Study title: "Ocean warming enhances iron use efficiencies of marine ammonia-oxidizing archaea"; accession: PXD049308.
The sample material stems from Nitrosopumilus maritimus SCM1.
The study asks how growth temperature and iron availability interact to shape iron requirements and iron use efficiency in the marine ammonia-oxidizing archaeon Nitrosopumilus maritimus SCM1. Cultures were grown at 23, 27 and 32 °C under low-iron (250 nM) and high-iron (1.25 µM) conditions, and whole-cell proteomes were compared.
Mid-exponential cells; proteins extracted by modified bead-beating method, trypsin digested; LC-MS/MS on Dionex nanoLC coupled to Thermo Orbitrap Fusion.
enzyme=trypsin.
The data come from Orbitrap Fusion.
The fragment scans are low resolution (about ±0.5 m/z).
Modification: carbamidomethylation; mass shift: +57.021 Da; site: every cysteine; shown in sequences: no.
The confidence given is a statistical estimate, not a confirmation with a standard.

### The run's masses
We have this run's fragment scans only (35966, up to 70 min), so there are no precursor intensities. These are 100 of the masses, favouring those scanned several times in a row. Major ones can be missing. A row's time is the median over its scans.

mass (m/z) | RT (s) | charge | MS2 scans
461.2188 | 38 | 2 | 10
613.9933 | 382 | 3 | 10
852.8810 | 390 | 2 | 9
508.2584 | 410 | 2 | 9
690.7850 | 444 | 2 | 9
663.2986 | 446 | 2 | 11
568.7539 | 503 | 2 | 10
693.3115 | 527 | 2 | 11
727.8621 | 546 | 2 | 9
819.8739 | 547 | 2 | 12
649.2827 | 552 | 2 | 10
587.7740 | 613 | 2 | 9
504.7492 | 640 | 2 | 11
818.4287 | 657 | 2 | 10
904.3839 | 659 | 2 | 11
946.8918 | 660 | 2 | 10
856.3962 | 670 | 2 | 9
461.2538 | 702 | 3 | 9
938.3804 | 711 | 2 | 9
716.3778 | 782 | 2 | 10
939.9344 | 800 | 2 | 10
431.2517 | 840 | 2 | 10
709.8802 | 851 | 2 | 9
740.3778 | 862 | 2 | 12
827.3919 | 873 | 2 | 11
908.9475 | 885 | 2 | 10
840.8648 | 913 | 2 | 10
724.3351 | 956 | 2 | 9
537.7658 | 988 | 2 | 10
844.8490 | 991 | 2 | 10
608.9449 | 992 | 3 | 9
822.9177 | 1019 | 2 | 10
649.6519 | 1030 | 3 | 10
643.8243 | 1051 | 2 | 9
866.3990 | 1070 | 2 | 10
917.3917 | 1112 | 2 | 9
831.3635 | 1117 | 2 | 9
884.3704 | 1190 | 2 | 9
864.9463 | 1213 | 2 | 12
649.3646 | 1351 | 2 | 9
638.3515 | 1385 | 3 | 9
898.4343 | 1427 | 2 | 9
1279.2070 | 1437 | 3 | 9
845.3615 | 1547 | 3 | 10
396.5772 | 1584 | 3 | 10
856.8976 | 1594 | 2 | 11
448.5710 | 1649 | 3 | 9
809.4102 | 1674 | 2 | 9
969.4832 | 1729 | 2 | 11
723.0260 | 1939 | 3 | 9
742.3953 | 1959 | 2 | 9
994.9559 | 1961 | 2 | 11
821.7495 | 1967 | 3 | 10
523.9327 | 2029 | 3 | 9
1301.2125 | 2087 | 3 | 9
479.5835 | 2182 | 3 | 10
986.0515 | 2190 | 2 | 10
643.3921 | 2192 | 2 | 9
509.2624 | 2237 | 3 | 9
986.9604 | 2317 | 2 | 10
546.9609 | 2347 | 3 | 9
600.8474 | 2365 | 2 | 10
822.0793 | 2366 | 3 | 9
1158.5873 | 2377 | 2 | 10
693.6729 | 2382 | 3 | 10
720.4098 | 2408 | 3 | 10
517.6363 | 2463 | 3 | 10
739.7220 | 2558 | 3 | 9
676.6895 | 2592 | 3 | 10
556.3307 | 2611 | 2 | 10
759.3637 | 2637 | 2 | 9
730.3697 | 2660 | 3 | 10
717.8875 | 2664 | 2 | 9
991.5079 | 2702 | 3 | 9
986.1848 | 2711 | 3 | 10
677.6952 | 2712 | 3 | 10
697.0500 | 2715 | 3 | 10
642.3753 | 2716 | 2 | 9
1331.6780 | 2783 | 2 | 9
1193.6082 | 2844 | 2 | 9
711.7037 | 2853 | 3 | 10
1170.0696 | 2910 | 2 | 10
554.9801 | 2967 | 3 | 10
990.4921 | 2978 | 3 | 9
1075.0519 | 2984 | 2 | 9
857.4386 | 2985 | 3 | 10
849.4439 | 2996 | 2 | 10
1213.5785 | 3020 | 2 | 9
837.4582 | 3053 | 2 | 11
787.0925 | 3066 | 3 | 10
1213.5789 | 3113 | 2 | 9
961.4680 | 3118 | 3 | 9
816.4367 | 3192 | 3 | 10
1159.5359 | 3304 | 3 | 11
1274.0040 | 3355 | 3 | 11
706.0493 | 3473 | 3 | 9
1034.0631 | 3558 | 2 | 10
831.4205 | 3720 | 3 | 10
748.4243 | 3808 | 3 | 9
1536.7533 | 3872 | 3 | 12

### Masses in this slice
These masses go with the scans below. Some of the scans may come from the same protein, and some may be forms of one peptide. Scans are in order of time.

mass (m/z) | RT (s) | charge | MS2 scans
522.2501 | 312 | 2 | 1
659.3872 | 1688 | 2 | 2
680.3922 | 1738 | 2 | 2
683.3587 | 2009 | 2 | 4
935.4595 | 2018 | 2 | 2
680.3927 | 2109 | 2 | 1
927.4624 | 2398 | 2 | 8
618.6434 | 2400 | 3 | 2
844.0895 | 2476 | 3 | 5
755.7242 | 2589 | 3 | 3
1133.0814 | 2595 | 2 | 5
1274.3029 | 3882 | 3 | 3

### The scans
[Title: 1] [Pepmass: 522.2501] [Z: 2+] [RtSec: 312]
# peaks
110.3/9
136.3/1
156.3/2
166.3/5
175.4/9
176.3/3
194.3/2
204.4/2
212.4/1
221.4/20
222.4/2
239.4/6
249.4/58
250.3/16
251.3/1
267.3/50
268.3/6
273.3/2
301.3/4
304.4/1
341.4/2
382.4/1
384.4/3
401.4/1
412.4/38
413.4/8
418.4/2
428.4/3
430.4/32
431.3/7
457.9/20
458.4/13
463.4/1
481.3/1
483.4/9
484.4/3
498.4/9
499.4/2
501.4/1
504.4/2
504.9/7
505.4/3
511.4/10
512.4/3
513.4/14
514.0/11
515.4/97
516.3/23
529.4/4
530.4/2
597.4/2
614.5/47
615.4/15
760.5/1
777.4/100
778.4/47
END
Labelled peaks: y1 +R (175.4), y3 +NE (418.4), y4 +P (515.4), y5 +V (614.5), y6 +Y (777.4), y7^2 +H (457.9), b2 +EH (267.3), b3 +Y (430.4), b4 +V (529.4), y4-NH3 (498.4), b3-H2O (412.4), b4-H2O (511.4), a2 (239.4), b2-H2O or y4-H2O^2 (249.4), precursor-H2O^2 (513.4), imm H (110.3), b3-H2O M+1 (413.4), b3 M+1 (431.3), y4-NH3 M+1 (499.4), b4-H2O M+1 (512.4), y4 M+1 (516.3), b4 M+1 (530.4), y5 M+1 (615.4), y6 M+1 (778.4)
Top candidate: EHYVPNER
Assignment confidence: firm
Other candidates: none close

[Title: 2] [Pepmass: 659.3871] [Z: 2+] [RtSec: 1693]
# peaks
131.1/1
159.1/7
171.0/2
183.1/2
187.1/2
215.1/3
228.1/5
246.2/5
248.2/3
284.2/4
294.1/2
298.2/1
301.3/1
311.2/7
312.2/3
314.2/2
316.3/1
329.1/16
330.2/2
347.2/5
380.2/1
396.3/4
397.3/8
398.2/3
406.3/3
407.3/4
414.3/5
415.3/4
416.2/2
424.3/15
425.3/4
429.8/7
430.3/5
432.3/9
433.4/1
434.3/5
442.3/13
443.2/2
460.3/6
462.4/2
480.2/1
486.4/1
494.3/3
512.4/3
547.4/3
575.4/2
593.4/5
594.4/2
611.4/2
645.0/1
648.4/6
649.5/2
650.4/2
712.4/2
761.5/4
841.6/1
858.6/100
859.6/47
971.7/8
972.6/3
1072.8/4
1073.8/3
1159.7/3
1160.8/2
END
Labelled peaks: y2 +TK (248.2), y4 +SV (434.3), y5 +L (547.4), y6 +T (648.4), y7 +I (761.5), y8 +P (858.6), y8^2 (429.8), y9 +L (971.7), y10 +T (1072.8), y11 +S (1159.7), b2 +TG (159.1), b3 +S (246.2), b5 +TL (460.3), b3-H2O (228.1), b4-H2O (329.1), b5-H2O (442.3), a2 (131.1), a5 (432.3), b5-H2O M+1 (443.2), y6 M+1 (649.5), y8 M+1 (859.6), y9 M+1 (972.6), y10 M+1 (1073.8), y11 M+1 (1160.8)
Top candidate: TGSTLPITLSVTK
Assignment confidence: firm
Other candidates: none close

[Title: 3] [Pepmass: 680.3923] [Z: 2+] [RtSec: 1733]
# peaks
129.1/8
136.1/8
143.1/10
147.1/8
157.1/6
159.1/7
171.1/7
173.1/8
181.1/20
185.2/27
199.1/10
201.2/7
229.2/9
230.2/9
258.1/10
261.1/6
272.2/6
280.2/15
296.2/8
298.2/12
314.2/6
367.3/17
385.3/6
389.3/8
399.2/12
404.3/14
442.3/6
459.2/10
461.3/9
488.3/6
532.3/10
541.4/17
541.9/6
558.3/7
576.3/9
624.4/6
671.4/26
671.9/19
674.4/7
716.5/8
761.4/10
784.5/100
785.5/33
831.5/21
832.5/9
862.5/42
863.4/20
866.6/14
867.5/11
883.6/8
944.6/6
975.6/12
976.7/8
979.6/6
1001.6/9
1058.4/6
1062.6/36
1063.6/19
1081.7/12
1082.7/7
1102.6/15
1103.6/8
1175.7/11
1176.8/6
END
Labelled peaks: y1 +K (147.1), y3 +IE (389.3), y4 +V (488.3), y6 +GE (674.4), y7 +S (761.4), y8 +T (862.5), y9 +I (975.6), y10 +S (1062.6), y10^2 (532.3), y11 +I (1175.7), b2 +IA (185.2), b3 +I (298.2), b4 +S (385.3), y1-H2O (129.1), y2-H2O (258.1), b3-H2O (280.2), b4-H2O (367.3), a2 (157.1), precursor-H2O^2 (671.4), y8 M+1 (863.4), y9 M+1 (976.7), y10 M+1 (1063.6), y11 M+1 (1176.8)
Top candidate: IAISITSGEVIEK
Assignment confidence: firm
Other candidates: none close

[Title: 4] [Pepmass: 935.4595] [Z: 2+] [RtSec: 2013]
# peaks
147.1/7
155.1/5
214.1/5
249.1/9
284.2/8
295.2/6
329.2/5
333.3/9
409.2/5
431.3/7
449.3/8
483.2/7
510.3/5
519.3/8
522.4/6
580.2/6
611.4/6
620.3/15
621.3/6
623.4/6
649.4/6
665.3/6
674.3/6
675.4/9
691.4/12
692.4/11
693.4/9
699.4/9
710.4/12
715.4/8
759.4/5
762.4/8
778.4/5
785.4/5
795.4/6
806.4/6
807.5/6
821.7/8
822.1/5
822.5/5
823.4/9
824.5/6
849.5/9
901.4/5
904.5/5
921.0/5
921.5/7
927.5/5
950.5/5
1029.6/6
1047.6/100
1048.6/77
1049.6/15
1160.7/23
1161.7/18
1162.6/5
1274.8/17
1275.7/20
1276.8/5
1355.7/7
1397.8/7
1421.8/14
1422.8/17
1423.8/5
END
Labelled peaks: y1 +K (147.1), y2 +W (333.3), y4 +GE (519.3), y5 +T (620.3), y6 +A (691.4), y7 +A (762.4), y8 +S (849.5), y9 +T (950.5), y10 +P (1047.6), y11 +L (1160.7), y12 +N (1274.8), y13 +F (1421.8), b4 (449.3), b6 +FN (710.4), b7 +L (823.4), y6-NH3 (674.3), y10-H2O (1029.6), b3-H2O (284.2), b4-H2O (431.3), b7-NH3 (806.4), y5 M+1 (621.3), y10 M+1 (1048.6)
Top candidate: ISTM(ox)FNLPTSAATGEWK
Assignment confidence: firm
Other candidates: none close

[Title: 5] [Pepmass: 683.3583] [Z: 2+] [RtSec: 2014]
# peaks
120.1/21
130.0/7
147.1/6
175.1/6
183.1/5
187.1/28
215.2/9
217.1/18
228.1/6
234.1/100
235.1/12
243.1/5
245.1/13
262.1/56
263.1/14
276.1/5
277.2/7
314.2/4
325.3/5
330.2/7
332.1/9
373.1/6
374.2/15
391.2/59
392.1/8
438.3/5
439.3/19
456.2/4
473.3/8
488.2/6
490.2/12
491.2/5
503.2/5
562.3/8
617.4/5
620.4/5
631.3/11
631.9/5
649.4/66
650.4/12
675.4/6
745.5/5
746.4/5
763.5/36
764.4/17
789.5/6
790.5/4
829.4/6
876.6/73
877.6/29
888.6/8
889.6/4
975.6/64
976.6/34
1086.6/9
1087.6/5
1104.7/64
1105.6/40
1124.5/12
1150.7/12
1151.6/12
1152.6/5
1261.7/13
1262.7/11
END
Labelled peaks: y1 +K (147.1), y2 +E (276.1), y3 +Y (439.3), y5 +PL (649.4), y5^2 (325.3), y6 +N (763.5), y7 +I (876.6), y8 +V (975.6), y8^2 (488.2), y9 +E (1104.7), b2 +NF (262.1), b3 +E (391.2), b4 +V (490.2), y5-H2O (631.3), y6-H2O (745.5), y9-H2O (1086.6), y10-H2O^2 (617.4), b2-NH3 (245.1), b3-H2O (373.1), b3-NH3 (374.2), b4-NH3 (473.3), a2 (234.1), imm F (120.1), b3 M+1 (392.1), b4 M+1 (491.2), y5 M+1 (650.4), y6 M+1 (764.4), y7 M+1 (877.6), y8 M+1 (976.6), y9 M+1 (1105.6)
Top candidate: NFEVINPLYEK
Assignment confidence: firm
Other candidates: none close

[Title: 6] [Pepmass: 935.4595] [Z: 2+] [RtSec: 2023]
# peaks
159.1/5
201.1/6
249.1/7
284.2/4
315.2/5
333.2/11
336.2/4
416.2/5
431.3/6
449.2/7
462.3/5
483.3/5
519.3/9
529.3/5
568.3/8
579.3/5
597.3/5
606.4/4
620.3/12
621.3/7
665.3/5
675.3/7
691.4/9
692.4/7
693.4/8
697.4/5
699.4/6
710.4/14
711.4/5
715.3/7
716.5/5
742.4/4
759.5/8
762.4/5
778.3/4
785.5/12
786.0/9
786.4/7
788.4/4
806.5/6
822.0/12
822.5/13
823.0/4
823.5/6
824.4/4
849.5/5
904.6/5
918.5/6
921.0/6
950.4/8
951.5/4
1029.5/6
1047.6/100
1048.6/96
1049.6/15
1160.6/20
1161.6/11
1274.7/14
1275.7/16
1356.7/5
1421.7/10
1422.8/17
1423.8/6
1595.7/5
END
The same precursor as scan 4 and at about the same time. The peaks in common include scan 4's y6, y7, y8, y9, y10, y11, y12 and y13.
Labelled peaks: y2 +WK (333.2), y3 +E (462.3), y4 +G (519.3), y5 +T (620.3), y6 +A (691.4), y7 +A (762.4), y8 +S (849.5), y9 +T (950.4), y10 +P (1047.6), y11 +L (1160.6), y12 +N (1274.7), y13 +F (1421.7), b2 +IS (201.1), b4 +TM(ox) (449.2), b6 +FN (710.4), b7 +L (823.5), y2-H2O (315.2), y10-H2O (1029.5), b3-H2O (284.2), b4-H2O (431.3), b5-NH3 (579.3), b6-NH3 (693.4), b7-NH3 (806.5), a5 (568.3), imm W (159.1), b7 M+1 (824.4), y9 M+1 (951.5)
Top candidate: ISTM(ox)FNLPTSAATGEWK
Assignment confidence: firm
Other candidates: none close

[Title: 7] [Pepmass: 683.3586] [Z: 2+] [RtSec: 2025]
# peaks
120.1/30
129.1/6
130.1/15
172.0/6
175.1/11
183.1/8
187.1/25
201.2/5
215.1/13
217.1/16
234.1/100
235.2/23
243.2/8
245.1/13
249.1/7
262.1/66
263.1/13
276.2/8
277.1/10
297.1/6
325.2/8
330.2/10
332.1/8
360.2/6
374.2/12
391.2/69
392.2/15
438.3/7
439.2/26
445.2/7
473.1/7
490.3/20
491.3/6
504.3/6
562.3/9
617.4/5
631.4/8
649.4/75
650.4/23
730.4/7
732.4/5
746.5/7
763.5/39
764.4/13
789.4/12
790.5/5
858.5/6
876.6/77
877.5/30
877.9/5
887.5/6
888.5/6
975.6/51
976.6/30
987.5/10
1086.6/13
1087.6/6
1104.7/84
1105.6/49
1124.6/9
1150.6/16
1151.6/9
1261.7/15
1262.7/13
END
The same precursor as scan 5 and at about the same time. The peaks in common include scan 5's y2, y3, y5, y5^2, y6, y7, y8 and y9.
Labelled peaks: y2 +EK (276.2), y3 +Y (439.2), y5 +PL (649.4), y5^2 (325.2), y6 +N (763.5), y7 +I (876.6), y8 +V (975.6), y9 +E (1104.7), b2 +NF (262.1), b3 +E (391.2), b4 +V (490.3), y1-H2O (129.1), y1-NH3 (130.1), y5-H2O (631.4), y6-NH3 (746.5), y7-H2O (858.5), y9-H2O (1086.6), y10-H2O^2 (617.4), b2-NH3 (245.1), b3-NH3 (374.2), a2 (234.1), imm F (120.1), b3 M+1 (392.2), b4 M+1 (491.3), y5 M+1 (650.4), y6 M+1 (764.4), y7 M+1 (877.5), y8 M+1 (976.6), y9 M+1 (1105.6)
Top candidate: NFEVINPLYEK
Assignment confidence: firm
Other candidates: none close

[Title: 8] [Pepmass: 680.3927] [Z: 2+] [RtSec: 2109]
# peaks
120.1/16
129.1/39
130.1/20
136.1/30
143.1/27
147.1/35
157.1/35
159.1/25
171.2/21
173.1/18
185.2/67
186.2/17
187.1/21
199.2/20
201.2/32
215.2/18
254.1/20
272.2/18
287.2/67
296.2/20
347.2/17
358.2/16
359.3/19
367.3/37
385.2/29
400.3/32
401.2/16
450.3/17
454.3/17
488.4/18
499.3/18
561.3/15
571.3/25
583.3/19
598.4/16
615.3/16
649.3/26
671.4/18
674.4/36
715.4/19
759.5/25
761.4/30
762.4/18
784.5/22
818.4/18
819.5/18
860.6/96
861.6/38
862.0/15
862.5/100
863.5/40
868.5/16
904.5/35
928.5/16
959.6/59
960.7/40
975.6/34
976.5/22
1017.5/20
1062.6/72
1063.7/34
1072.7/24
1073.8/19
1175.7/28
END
Same precursor as scan 3, but 6 min later. The peaks in common include that scan's b4, y1, y6, y7, y8, y9, y10 and y11.
Labelled peaks: y1 +K (147.1), y6 (674.4), y7 +S (761.4), y8 +T (862.5), y9 +I (975.6), y10 +S (1062.6), y11 +I (1175.7), b2 +IA (185.2), b4 +IS (385.2), y1-H2O (129.1), b4-H2O (367.3), a2 (157.1), y4 or y9^2 (488.4), precursor-H2O^2 (671.4), y7 M+1 (762.4), y8 M+1 (863.5), y9 M+1 (976.5), y10 M+1 (1063.7)
Top candidate: IAISITSGEVIEK
Assignment confidence: firm
Other candidates: none close

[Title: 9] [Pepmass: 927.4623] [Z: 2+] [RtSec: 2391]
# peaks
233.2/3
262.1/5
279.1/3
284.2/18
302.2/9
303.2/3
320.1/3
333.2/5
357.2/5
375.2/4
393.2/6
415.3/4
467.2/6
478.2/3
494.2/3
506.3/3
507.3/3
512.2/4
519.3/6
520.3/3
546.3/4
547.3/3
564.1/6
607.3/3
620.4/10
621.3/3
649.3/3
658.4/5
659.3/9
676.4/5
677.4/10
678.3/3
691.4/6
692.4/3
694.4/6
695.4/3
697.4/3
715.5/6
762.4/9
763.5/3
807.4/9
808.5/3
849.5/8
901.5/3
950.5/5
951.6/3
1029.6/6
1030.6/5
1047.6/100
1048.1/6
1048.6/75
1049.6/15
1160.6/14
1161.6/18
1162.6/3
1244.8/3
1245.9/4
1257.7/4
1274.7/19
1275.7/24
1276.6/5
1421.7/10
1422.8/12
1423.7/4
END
Compared with scan 4, the neutral mass is about 15.99 Da lighter. Shared peaks include scan 4's y6, y7, y8, y9, y10, y11, y12 and y13. Shifted by that mass: that scan's b6 to 694.4, b7 to 807.4.
Labelled peaks: y2 +WK (333.2), y4 +GE (519.3), y5 +T (620.4), y6 +A (691.4), y7 +A (762.4), y8 +S (849.5), y9 +T (950.5), y10 +P (1047.6), y11 +L (1160.6), y12 +N (1274.7), y13 +F (1421.7), b3 +IST (302.2), b6 +MFN (694.4), b7 +L (807.4), y10-H2O (1029.6), y12-NH3 (1257.7), b3-H2O (284.2), b4-H2O (415.3), b6-H2O (676.4), b6-NH3 (677.4), y5 M+1 (621.3), b6-NH3 M+1 (678.3), y6 M+1 (692.4), b6 M+1 (695.4), y7 M+1 (763.5), b7 M+1 (808.5), y9 M+1 (951.6)
Top candidate: ISTMFNLPTSAATGEWK
Assignment confidence: firm
Other candidates: none close

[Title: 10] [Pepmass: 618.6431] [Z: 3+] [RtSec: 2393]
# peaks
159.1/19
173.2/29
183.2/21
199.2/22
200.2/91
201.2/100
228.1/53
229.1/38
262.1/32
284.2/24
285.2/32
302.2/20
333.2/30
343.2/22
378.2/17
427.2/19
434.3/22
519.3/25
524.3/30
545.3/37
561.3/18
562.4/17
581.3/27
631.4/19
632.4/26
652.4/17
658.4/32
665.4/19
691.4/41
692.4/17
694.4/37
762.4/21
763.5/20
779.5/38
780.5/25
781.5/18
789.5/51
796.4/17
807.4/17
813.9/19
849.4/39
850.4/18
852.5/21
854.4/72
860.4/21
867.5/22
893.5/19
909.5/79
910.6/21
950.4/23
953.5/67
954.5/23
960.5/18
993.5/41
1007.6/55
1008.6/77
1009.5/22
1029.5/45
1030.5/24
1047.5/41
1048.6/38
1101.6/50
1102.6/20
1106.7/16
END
Same neutral mass as scan 9, at another charge and at about the same time. The peaks in common include scan 9's b7, y2, y4, y6, y7, y8, y9 and y10.
Labelled peaks: y2 +WK (333.2), y4 +GE (519.3), y6 +AT (691.4), y7 +A (762.4), y8 +S (849.4), y9 +T (950.4), y10 +P (1047.5), y10^2 (524.3), y11^2 +L (581.3), b2 +IS (201.2), b3 +T (302.2), b6 +MFN (694.4), b7 +L (807.4), b16^2 (854.4), b2-H2O (183.2), b3-H2O (284.2), a2 (173.2), imm W (159.1), y6 M+1 (692.4), y8 M+1 (850.4)
Top candidate: ISTMFNLPTSAATGEWK
Assignment confidence: firm
Other candidates: none close

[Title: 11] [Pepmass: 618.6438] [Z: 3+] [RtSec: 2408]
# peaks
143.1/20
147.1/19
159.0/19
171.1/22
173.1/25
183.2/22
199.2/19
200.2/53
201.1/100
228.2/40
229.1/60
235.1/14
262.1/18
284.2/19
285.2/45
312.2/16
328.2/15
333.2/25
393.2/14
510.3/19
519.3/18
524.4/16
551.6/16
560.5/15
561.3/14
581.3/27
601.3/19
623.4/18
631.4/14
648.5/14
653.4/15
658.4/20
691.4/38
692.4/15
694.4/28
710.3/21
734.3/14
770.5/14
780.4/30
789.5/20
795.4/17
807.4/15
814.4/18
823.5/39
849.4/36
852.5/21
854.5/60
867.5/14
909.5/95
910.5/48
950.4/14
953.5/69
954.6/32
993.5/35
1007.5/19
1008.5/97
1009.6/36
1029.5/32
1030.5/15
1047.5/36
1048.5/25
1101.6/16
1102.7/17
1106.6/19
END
The same neutral mass as scan 9, in a different charge state and at about the same time. Recurring here: scan 9's b6, b7, y2, y4, y6, y8, y9 and y10.
Labelled peaks: y1 +K (147.1), y2 +W (333.2), y4 +GE (519.3), y6 +AT (691.4), y8 +SA (849.4), y9 +T (950.4), y10 +P (1047.5), y10^2 (524.4), b2 +IS (201.1), b6 (694.4), b7 +L (807.4), b16^2 (854.5), b2-H2O (183.2), b3-H2O (284.2), a2 (173.1), imm W (159.0), y6 M+1 (692.4), y10 M+1 (1048.5)
Top candidate: ISTMFNLPTSAATGEWK
Assignment confidence: firm
Other candidates: none close

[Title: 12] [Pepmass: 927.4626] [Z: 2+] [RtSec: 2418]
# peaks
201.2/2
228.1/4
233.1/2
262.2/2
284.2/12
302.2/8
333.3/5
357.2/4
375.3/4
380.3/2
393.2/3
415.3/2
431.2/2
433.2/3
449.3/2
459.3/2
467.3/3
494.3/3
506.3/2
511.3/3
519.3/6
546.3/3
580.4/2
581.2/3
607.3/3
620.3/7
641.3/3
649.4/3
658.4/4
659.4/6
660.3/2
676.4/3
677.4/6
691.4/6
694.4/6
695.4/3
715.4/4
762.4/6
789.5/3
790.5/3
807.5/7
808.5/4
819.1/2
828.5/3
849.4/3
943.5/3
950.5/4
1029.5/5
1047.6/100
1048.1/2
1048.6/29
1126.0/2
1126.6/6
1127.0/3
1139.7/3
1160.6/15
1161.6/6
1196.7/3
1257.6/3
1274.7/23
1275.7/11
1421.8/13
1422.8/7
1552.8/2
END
Same precursor as scan 9 and at about the same time. The peaks in common include that scan's y6, y7, y8, y9, y10, y11, y12 and y13.
Labelled peaks: y2 +WK (333.3), y4 +GE (519.3), y5 +T (620.3), y6 +A (691.4), y7 +A (762.4), y8 +S (849.4), y9 +T (950.5), y10 +P (1047.6), y11 +L (1160.6), y12 +N (1274.7), y13 +F (1421.8), y14 +M (1552.8), b2 +IS (201.2), b3 +T (302.2), b4 +M (433.2), b5 +F (580.4), b6 +N (694.4), b7 +L (807.5), y10-H2O (1029.5), y12-NH3 (1257.6), b3-H2O (284.2), b4-H2O (415.3), b6-H2O (676.4), b6-NH3 (677.4), b7-H2O (789.5), b7-NH3 (790.5), b6 M+1 (695.4), b7 M+1 (808.5), y11 M+1 (1161.6), y12 M+1 (1275.7), y13 M+1 (1422.8)
Top candidate: ISTMFNLPTSAATGEWK
Assignment confidence: firm
Other candidates: none close

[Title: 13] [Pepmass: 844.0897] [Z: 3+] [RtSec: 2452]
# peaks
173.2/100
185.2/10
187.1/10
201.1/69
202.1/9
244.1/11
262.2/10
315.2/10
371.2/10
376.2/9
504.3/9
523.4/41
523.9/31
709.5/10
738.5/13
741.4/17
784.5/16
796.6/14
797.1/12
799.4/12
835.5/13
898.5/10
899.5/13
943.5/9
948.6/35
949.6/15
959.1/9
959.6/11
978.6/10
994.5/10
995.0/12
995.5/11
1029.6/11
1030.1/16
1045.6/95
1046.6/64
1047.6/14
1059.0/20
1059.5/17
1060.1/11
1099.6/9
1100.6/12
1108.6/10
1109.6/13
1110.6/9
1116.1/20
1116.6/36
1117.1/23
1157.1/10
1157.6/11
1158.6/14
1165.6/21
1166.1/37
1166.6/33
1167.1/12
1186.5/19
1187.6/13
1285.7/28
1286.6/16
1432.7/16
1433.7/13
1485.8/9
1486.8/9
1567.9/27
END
Labelled peaks: y2 +DK (262.2), y4 +EI (504.3), y6 +SF (738.5), y8 +PL (948.6), y9 +P (1045.6), y9^2 (523.4), y13 (1432.7), y17^2 (959.1), y18^2 +A (994.5), y19^2 +E (1059.0), y20^2 +N (1116.1), y21^2 +V (1165.6), b2 +SI (201.1), b14 (1485.8), y2-H2O (244.1), a2 (173.2), y8 M+1 (949.6), y9 M+1 (1046.6), y13 M+1 (1433.7), b14 M+1 (1486.8)
Top candidate: SIVNEATFHVTGNDPPLSFEIDK
Assignment confidence: firm
Other candidates: none close

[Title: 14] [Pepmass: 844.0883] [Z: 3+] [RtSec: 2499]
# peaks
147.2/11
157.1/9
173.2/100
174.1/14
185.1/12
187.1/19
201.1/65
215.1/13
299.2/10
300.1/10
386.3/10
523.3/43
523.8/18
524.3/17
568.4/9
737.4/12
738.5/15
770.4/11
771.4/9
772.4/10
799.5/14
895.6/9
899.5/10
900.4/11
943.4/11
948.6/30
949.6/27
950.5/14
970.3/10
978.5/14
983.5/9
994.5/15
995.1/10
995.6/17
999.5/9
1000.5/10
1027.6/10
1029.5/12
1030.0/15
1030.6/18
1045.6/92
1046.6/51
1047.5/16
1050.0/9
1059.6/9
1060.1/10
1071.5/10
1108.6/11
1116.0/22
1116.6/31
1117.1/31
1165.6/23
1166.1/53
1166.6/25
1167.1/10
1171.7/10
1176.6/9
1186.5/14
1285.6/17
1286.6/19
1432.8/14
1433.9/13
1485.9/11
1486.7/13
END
Same precursor as scan 13. Recurring here: scan 13's y6, y8, y9, y9^2, y13, y18^2, y20^2 and y21^2.
Labelled peaks: y1 +K (147.2), y6 (738.5), y8 +PL (948.6), y9 +P (1045.6), y9^2 (523.3), y13 (1432.8), y18^2 (994.5), y20^2 +NE (1116.0), y21^2 +V (1165.6), b2 +SI (201.1), b3 +V (300.1), b9 (999.5), b14 (1485.9), y9-H2O (1027.6), a2 (173.2), a4 (386.3), y9 M+1 (1046.6), y13 M+1 (1433.9)
Top candidate: SIVNEATFHVTGNDPPLSFEIDK
Assignment confidence: good
Other candidates: none close

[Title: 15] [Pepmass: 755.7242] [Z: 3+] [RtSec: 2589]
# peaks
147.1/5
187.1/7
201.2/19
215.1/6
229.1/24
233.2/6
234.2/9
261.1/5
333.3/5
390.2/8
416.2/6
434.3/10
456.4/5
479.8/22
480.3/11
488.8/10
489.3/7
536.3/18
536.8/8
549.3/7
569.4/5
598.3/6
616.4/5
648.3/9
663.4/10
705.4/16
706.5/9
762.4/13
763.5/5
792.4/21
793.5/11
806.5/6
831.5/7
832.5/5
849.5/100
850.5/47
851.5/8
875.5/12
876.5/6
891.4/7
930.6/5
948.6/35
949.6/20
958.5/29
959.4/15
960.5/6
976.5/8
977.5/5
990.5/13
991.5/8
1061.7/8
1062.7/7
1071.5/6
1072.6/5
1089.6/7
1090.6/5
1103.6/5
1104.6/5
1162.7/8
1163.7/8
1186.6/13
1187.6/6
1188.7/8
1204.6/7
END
Labelled peaks: y1 +K (147.1), y2 +S (234.2), y3 +V (333.3), y4 +T (434.3), y5 +D (549.3), y6 +V (648.3), y7 +G (705.4), y8 +S (792.4), y9 +G (849.5), y10 +V (948.6), y11 +L (1061.7), y12 +T (1162.7), b2 +VE (229.1), b4 +PY (489.3), b8 (891.4), b9 +V (990.5), b10 +L (1103.6), b11 +T (1204.6), y9-H2O (831.5), y10-H2O (930.6), b11-H2O (1186.6), a2 (201.2), y7 M+1 (706.5), y8 M+1 (793.5), y9 M+1 (850.5), y10 M+1 (949.6), b9 M+1 (991.5), y11 M+1 (1062.7), y12 M+1 (1163.7), b11-H2O M+1 (1187.6)
Top candidate: VEPYETGDVLTLVGSGVDTVSK
Assignment confidence: firm
Other candidates: none close

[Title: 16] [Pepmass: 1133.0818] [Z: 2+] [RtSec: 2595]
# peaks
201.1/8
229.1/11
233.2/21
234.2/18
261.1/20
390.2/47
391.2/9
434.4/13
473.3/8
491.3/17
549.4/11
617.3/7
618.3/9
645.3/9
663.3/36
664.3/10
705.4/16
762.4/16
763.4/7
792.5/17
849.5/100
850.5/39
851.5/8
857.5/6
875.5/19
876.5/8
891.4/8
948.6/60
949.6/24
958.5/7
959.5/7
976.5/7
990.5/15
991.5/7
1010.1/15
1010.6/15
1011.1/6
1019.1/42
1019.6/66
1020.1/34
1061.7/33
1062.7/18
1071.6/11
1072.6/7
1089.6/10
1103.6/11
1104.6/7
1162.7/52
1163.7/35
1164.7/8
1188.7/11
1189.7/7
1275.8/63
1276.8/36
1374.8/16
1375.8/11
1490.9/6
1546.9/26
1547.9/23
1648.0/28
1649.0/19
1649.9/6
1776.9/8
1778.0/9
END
Same neutral mass as scan 15, in a different charge state and at about the same time. Shared peaks include scan 15's y4, y5, y7, y8, y9, y10, y11 and y12.
Labelled peaks: y2 +SK (234.2), y4 +TV (434.4), y5 +D (549.4), y7 +GV (705.4), y8 +S (792.5), y9 +G (849.5), y10 +V (948.6), y11 +L (1061.7), y12 +T (1162.7), y13 +L (1275.8), y14 +V (1374.8), y16 +GD (1546.9), y17 +T (1648.0), y18 +E (1776.9), y20^2 +PY (1019.1), b2 +VE (229.1), b5 +PYE (618.3), b8 +TGD (891.4), b9 +V (990.5), b10 +L (1103.6), y20-H2O^2 (1010.1), a2 (201.1), y9 M+1 (850.5), y10 M+1 (949.6), b9 M+1 (991.5), y11 M+1 (1062.7), b10 M+1 (1104.6), y12 M+1 (1163.7), y13 M+1 (1276.8), y14 M+1 (1375.8), y16 M+1 (1547.9), y17 M+1 (1649.0), y18 M+1 (1778.0)
Top candidate: VEPYETGDVLTLVGSGVDTVSK
Assignment confidence: firm
Other candidates: none close

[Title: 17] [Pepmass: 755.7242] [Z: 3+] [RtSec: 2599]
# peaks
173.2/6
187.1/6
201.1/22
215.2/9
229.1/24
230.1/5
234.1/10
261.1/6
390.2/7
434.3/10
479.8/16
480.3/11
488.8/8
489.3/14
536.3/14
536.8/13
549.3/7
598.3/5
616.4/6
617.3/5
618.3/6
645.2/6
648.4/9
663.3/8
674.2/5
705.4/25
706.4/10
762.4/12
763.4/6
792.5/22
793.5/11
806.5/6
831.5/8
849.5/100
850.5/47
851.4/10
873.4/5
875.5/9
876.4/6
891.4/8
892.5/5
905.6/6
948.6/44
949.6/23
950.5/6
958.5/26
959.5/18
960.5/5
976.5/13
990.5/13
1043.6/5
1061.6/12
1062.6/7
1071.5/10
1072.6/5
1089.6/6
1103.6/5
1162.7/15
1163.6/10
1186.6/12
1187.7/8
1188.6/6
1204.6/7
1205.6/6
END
The same precursor as scan 15 and at about the same time. Recurring here: scan 15's y5, y6, y7, y8, y9, y10, y11 and y12.
Labelled peaks: y2 +SK (234.1), y4 +TV (434.3), y5 +D (549.3), y6 +V (648.4), y7 +G (705.4), y8 +S (792.5), y9 +G (849.5), y10 +V (948.6), y11 +L (1061.6), y12 +T (1162.7), b2 +VE (229.1), b4 +PY (489.3), b5 +E (618.3), b8 +TGD (891.4), b9 +V (990.5), b10 +L (1103.6), b11 +T (1204.6), y9-H2O (831.5), b8-H2O (873.4), b11-H2O (1186.6), a2 (201.1), y7 M+1 (706.4), y8 M+1 (793.5), y9 M+1 (850.5), b8 M+1 (892.5), y10 M+1 (949.6), y11 M+1 (1062.6), y12 M+1 (1163.6), b11-H2O M+1 (1187.7), b11 M+1 (1205.6)
Top candidate: VEPYETGDVLTLVGSGVDTVSK
Assignment confidence: firm
Other candidates: none close

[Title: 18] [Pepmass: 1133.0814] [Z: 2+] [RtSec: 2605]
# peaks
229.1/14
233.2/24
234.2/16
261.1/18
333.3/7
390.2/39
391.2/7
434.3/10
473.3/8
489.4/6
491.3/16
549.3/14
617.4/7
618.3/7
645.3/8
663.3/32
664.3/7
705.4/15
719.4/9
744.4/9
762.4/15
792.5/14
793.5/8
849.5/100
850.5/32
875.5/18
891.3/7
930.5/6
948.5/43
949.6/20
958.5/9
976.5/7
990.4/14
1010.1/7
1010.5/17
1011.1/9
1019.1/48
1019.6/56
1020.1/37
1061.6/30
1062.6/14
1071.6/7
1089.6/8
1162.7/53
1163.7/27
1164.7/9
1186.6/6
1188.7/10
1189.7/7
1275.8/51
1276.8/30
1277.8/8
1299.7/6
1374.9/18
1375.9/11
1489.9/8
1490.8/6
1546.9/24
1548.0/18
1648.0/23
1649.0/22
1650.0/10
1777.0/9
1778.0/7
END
Same precursor as scan 16 and at about the same time. The peaks in common include that scan's y11, y12, y13, y14, y16, y17, y18 and y20^2.
Labelled peaks: y2 +SK (234.2), y3 +V (333.3), y4 +T (434.3), y5 +D (549.3), y7 +GV (705.4), y8 +S (792.5), y9 +G (849.5), y10 +V (948.5), y11 +L (1061.6), y12 +T (1162.7), y13 +L (1275.8), y14 +V (1374.9), y15 +D (1489.9), y16 +G (1546.9), y17 +T (1648.0), y18 +E (1777.0), y20^2 +PY (1019.1), b2 +VE (229.1), b4 +PY (489.4), b5 +E (618.3), b6 +T (719.4), b8 +GD (891.3), b9 +V (990.4), y10-H2O (930.5), y20-H2O^2 (1010.1), b11-H2O (1186.6), b12-H2O (1299.7), y8 M+1 (793.5), y9 M+1 (850.5), y10 M+1 (949.6), y11 M+1 (1062.6), y12 M+1 (1163.7), y13 M+1 (1276.8), y14 M+1 (1375.9), y15 M+1 (1490.8), y16 M+1 (1548.0), y17 M+1 (1649.0), y18 M+1 (1778.0)
Top candidate: VEPYETGDVLTLVGSGVDTVSK
Assignment confidence: firm
Other candidates: none close

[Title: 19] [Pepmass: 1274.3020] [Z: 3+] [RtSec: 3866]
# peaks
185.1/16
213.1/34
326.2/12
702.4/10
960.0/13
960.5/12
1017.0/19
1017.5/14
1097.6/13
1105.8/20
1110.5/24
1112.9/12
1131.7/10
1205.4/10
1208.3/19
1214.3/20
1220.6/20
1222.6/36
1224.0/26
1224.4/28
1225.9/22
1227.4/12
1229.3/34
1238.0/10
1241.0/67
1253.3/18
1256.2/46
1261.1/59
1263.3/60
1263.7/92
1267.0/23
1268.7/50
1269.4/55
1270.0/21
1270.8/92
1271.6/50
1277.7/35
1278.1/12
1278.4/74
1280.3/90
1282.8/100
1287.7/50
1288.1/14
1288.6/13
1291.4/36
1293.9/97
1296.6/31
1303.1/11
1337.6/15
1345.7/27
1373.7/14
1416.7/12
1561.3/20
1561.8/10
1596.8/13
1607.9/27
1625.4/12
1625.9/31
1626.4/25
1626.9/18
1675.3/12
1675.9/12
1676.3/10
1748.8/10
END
Labelled peaks: y18^2 (960.0), y19^2 +N (1017.0), y24^2 (1287.7), y25^2 +V (1337.6), b2 +VL (213.1), b3 +I (326.2), b7 (702.4), b17 (1675.9), b12-NH3 (1131.7), a2 (185.1), precursor-H2O^3 (1268.7)
Top candidate: VLIFGTASSNSAVTLDVINPDGDLVHEIESYSDASGK
Assignment confidence: tentative
Other candidates: none close

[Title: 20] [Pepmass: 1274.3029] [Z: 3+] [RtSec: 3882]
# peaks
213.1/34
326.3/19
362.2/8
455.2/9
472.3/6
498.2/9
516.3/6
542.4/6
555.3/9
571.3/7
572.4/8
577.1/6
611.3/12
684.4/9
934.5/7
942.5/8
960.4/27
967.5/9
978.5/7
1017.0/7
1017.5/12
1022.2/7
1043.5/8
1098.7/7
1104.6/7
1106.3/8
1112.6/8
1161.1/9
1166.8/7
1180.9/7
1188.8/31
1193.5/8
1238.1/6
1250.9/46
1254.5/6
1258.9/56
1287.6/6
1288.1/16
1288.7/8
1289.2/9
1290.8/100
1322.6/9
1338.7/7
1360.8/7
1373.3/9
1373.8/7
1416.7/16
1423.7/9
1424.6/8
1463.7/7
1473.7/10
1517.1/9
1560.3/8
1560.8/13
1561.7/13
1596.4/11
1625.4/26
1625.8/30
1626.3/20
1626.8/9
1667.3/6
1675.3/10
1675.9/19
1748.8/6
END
Labelled peaks: y4 (362.2), y9^2 (472.3), y12 +HEI (1322.6), y18^2 (960.4), y19^2 +N (1017.0), y22^2 +DVI (1180.9), y24^2 +TL (1288.1), y28^2 (1473.7), y29^2 +S (1517.1), y30^2 +S (1560.3), y34^2 (1748.8), b2 +VL (213.1), b3 +I (326.3), b17 (1675.9), b4-H2O (455.2), b7-H2O (684.4)
Top candidate: VLIFGTASSNSAVTLDVINPDGDLVHEIESYSDASGK
Assignment confidence: good
Other candidates: none close

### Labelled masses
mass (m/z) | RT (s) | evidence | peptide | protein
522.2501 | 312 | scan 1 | EHYVPNER | Uncharacterized protein (A9A2I5)
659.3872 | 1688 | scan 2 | TGSTLPITLSVTK | Uncharacterized protein (A9A2I5)
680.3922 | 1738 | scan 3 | IAISITSGEVIEK | Uncharacterized protein (A9A2I5)
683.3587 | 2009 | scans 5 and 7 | NFEVINPLYEK | Uncharacterized protein (A9A2I5)
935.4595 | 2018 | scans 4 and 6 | ISTM(ox)FNLPTSAATGEWK | Uncharacterized protein (A9A2I5)
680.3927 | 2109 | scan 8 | IAISITSGEVIEK | Uncharacterized protein (A9A2I5)
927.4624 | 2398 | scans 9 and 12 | ISTMFNLPTSAATGEWK | Uncharacterized protein (A9A2I5)
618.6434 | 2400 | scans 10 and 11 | ISTMFNLPTSAATGEWK | Uncharacterized protein (A9A2I5)
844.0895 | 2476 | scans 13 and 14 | SIVNEATFHVTGNDPPLSFEIDK | Uncharacterized protein (A9A2I5)
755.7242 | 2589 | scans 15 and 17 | VEPYETGDVLTLVGSGVDTVSK | Uncharacterized protein (A9A2I5)
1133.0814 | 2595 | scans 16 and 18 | VEPYETGDVLTLVGSGVDTVSK | Uncharacterized protein (A9A2I5)
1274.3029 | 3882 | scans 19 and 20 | VLIFGTASSNSAVTLDVINPDGDLVHEIESYSDASGK | Uncharacterized protein (A9A2I5)

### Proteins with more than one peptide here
- Scans 1, 2, 3, 4, 5, 6, 7, 8, 9, 10, 11, 12, 13, 14, 15, 16, 17, 18 and 20: 8 peptides of Uncharacterized protein (Nmar_1328, A9A2I5). These scans cover residues 292-366, 373-430 and 470-480 of its 486 residues. Scan 19 may belong here too.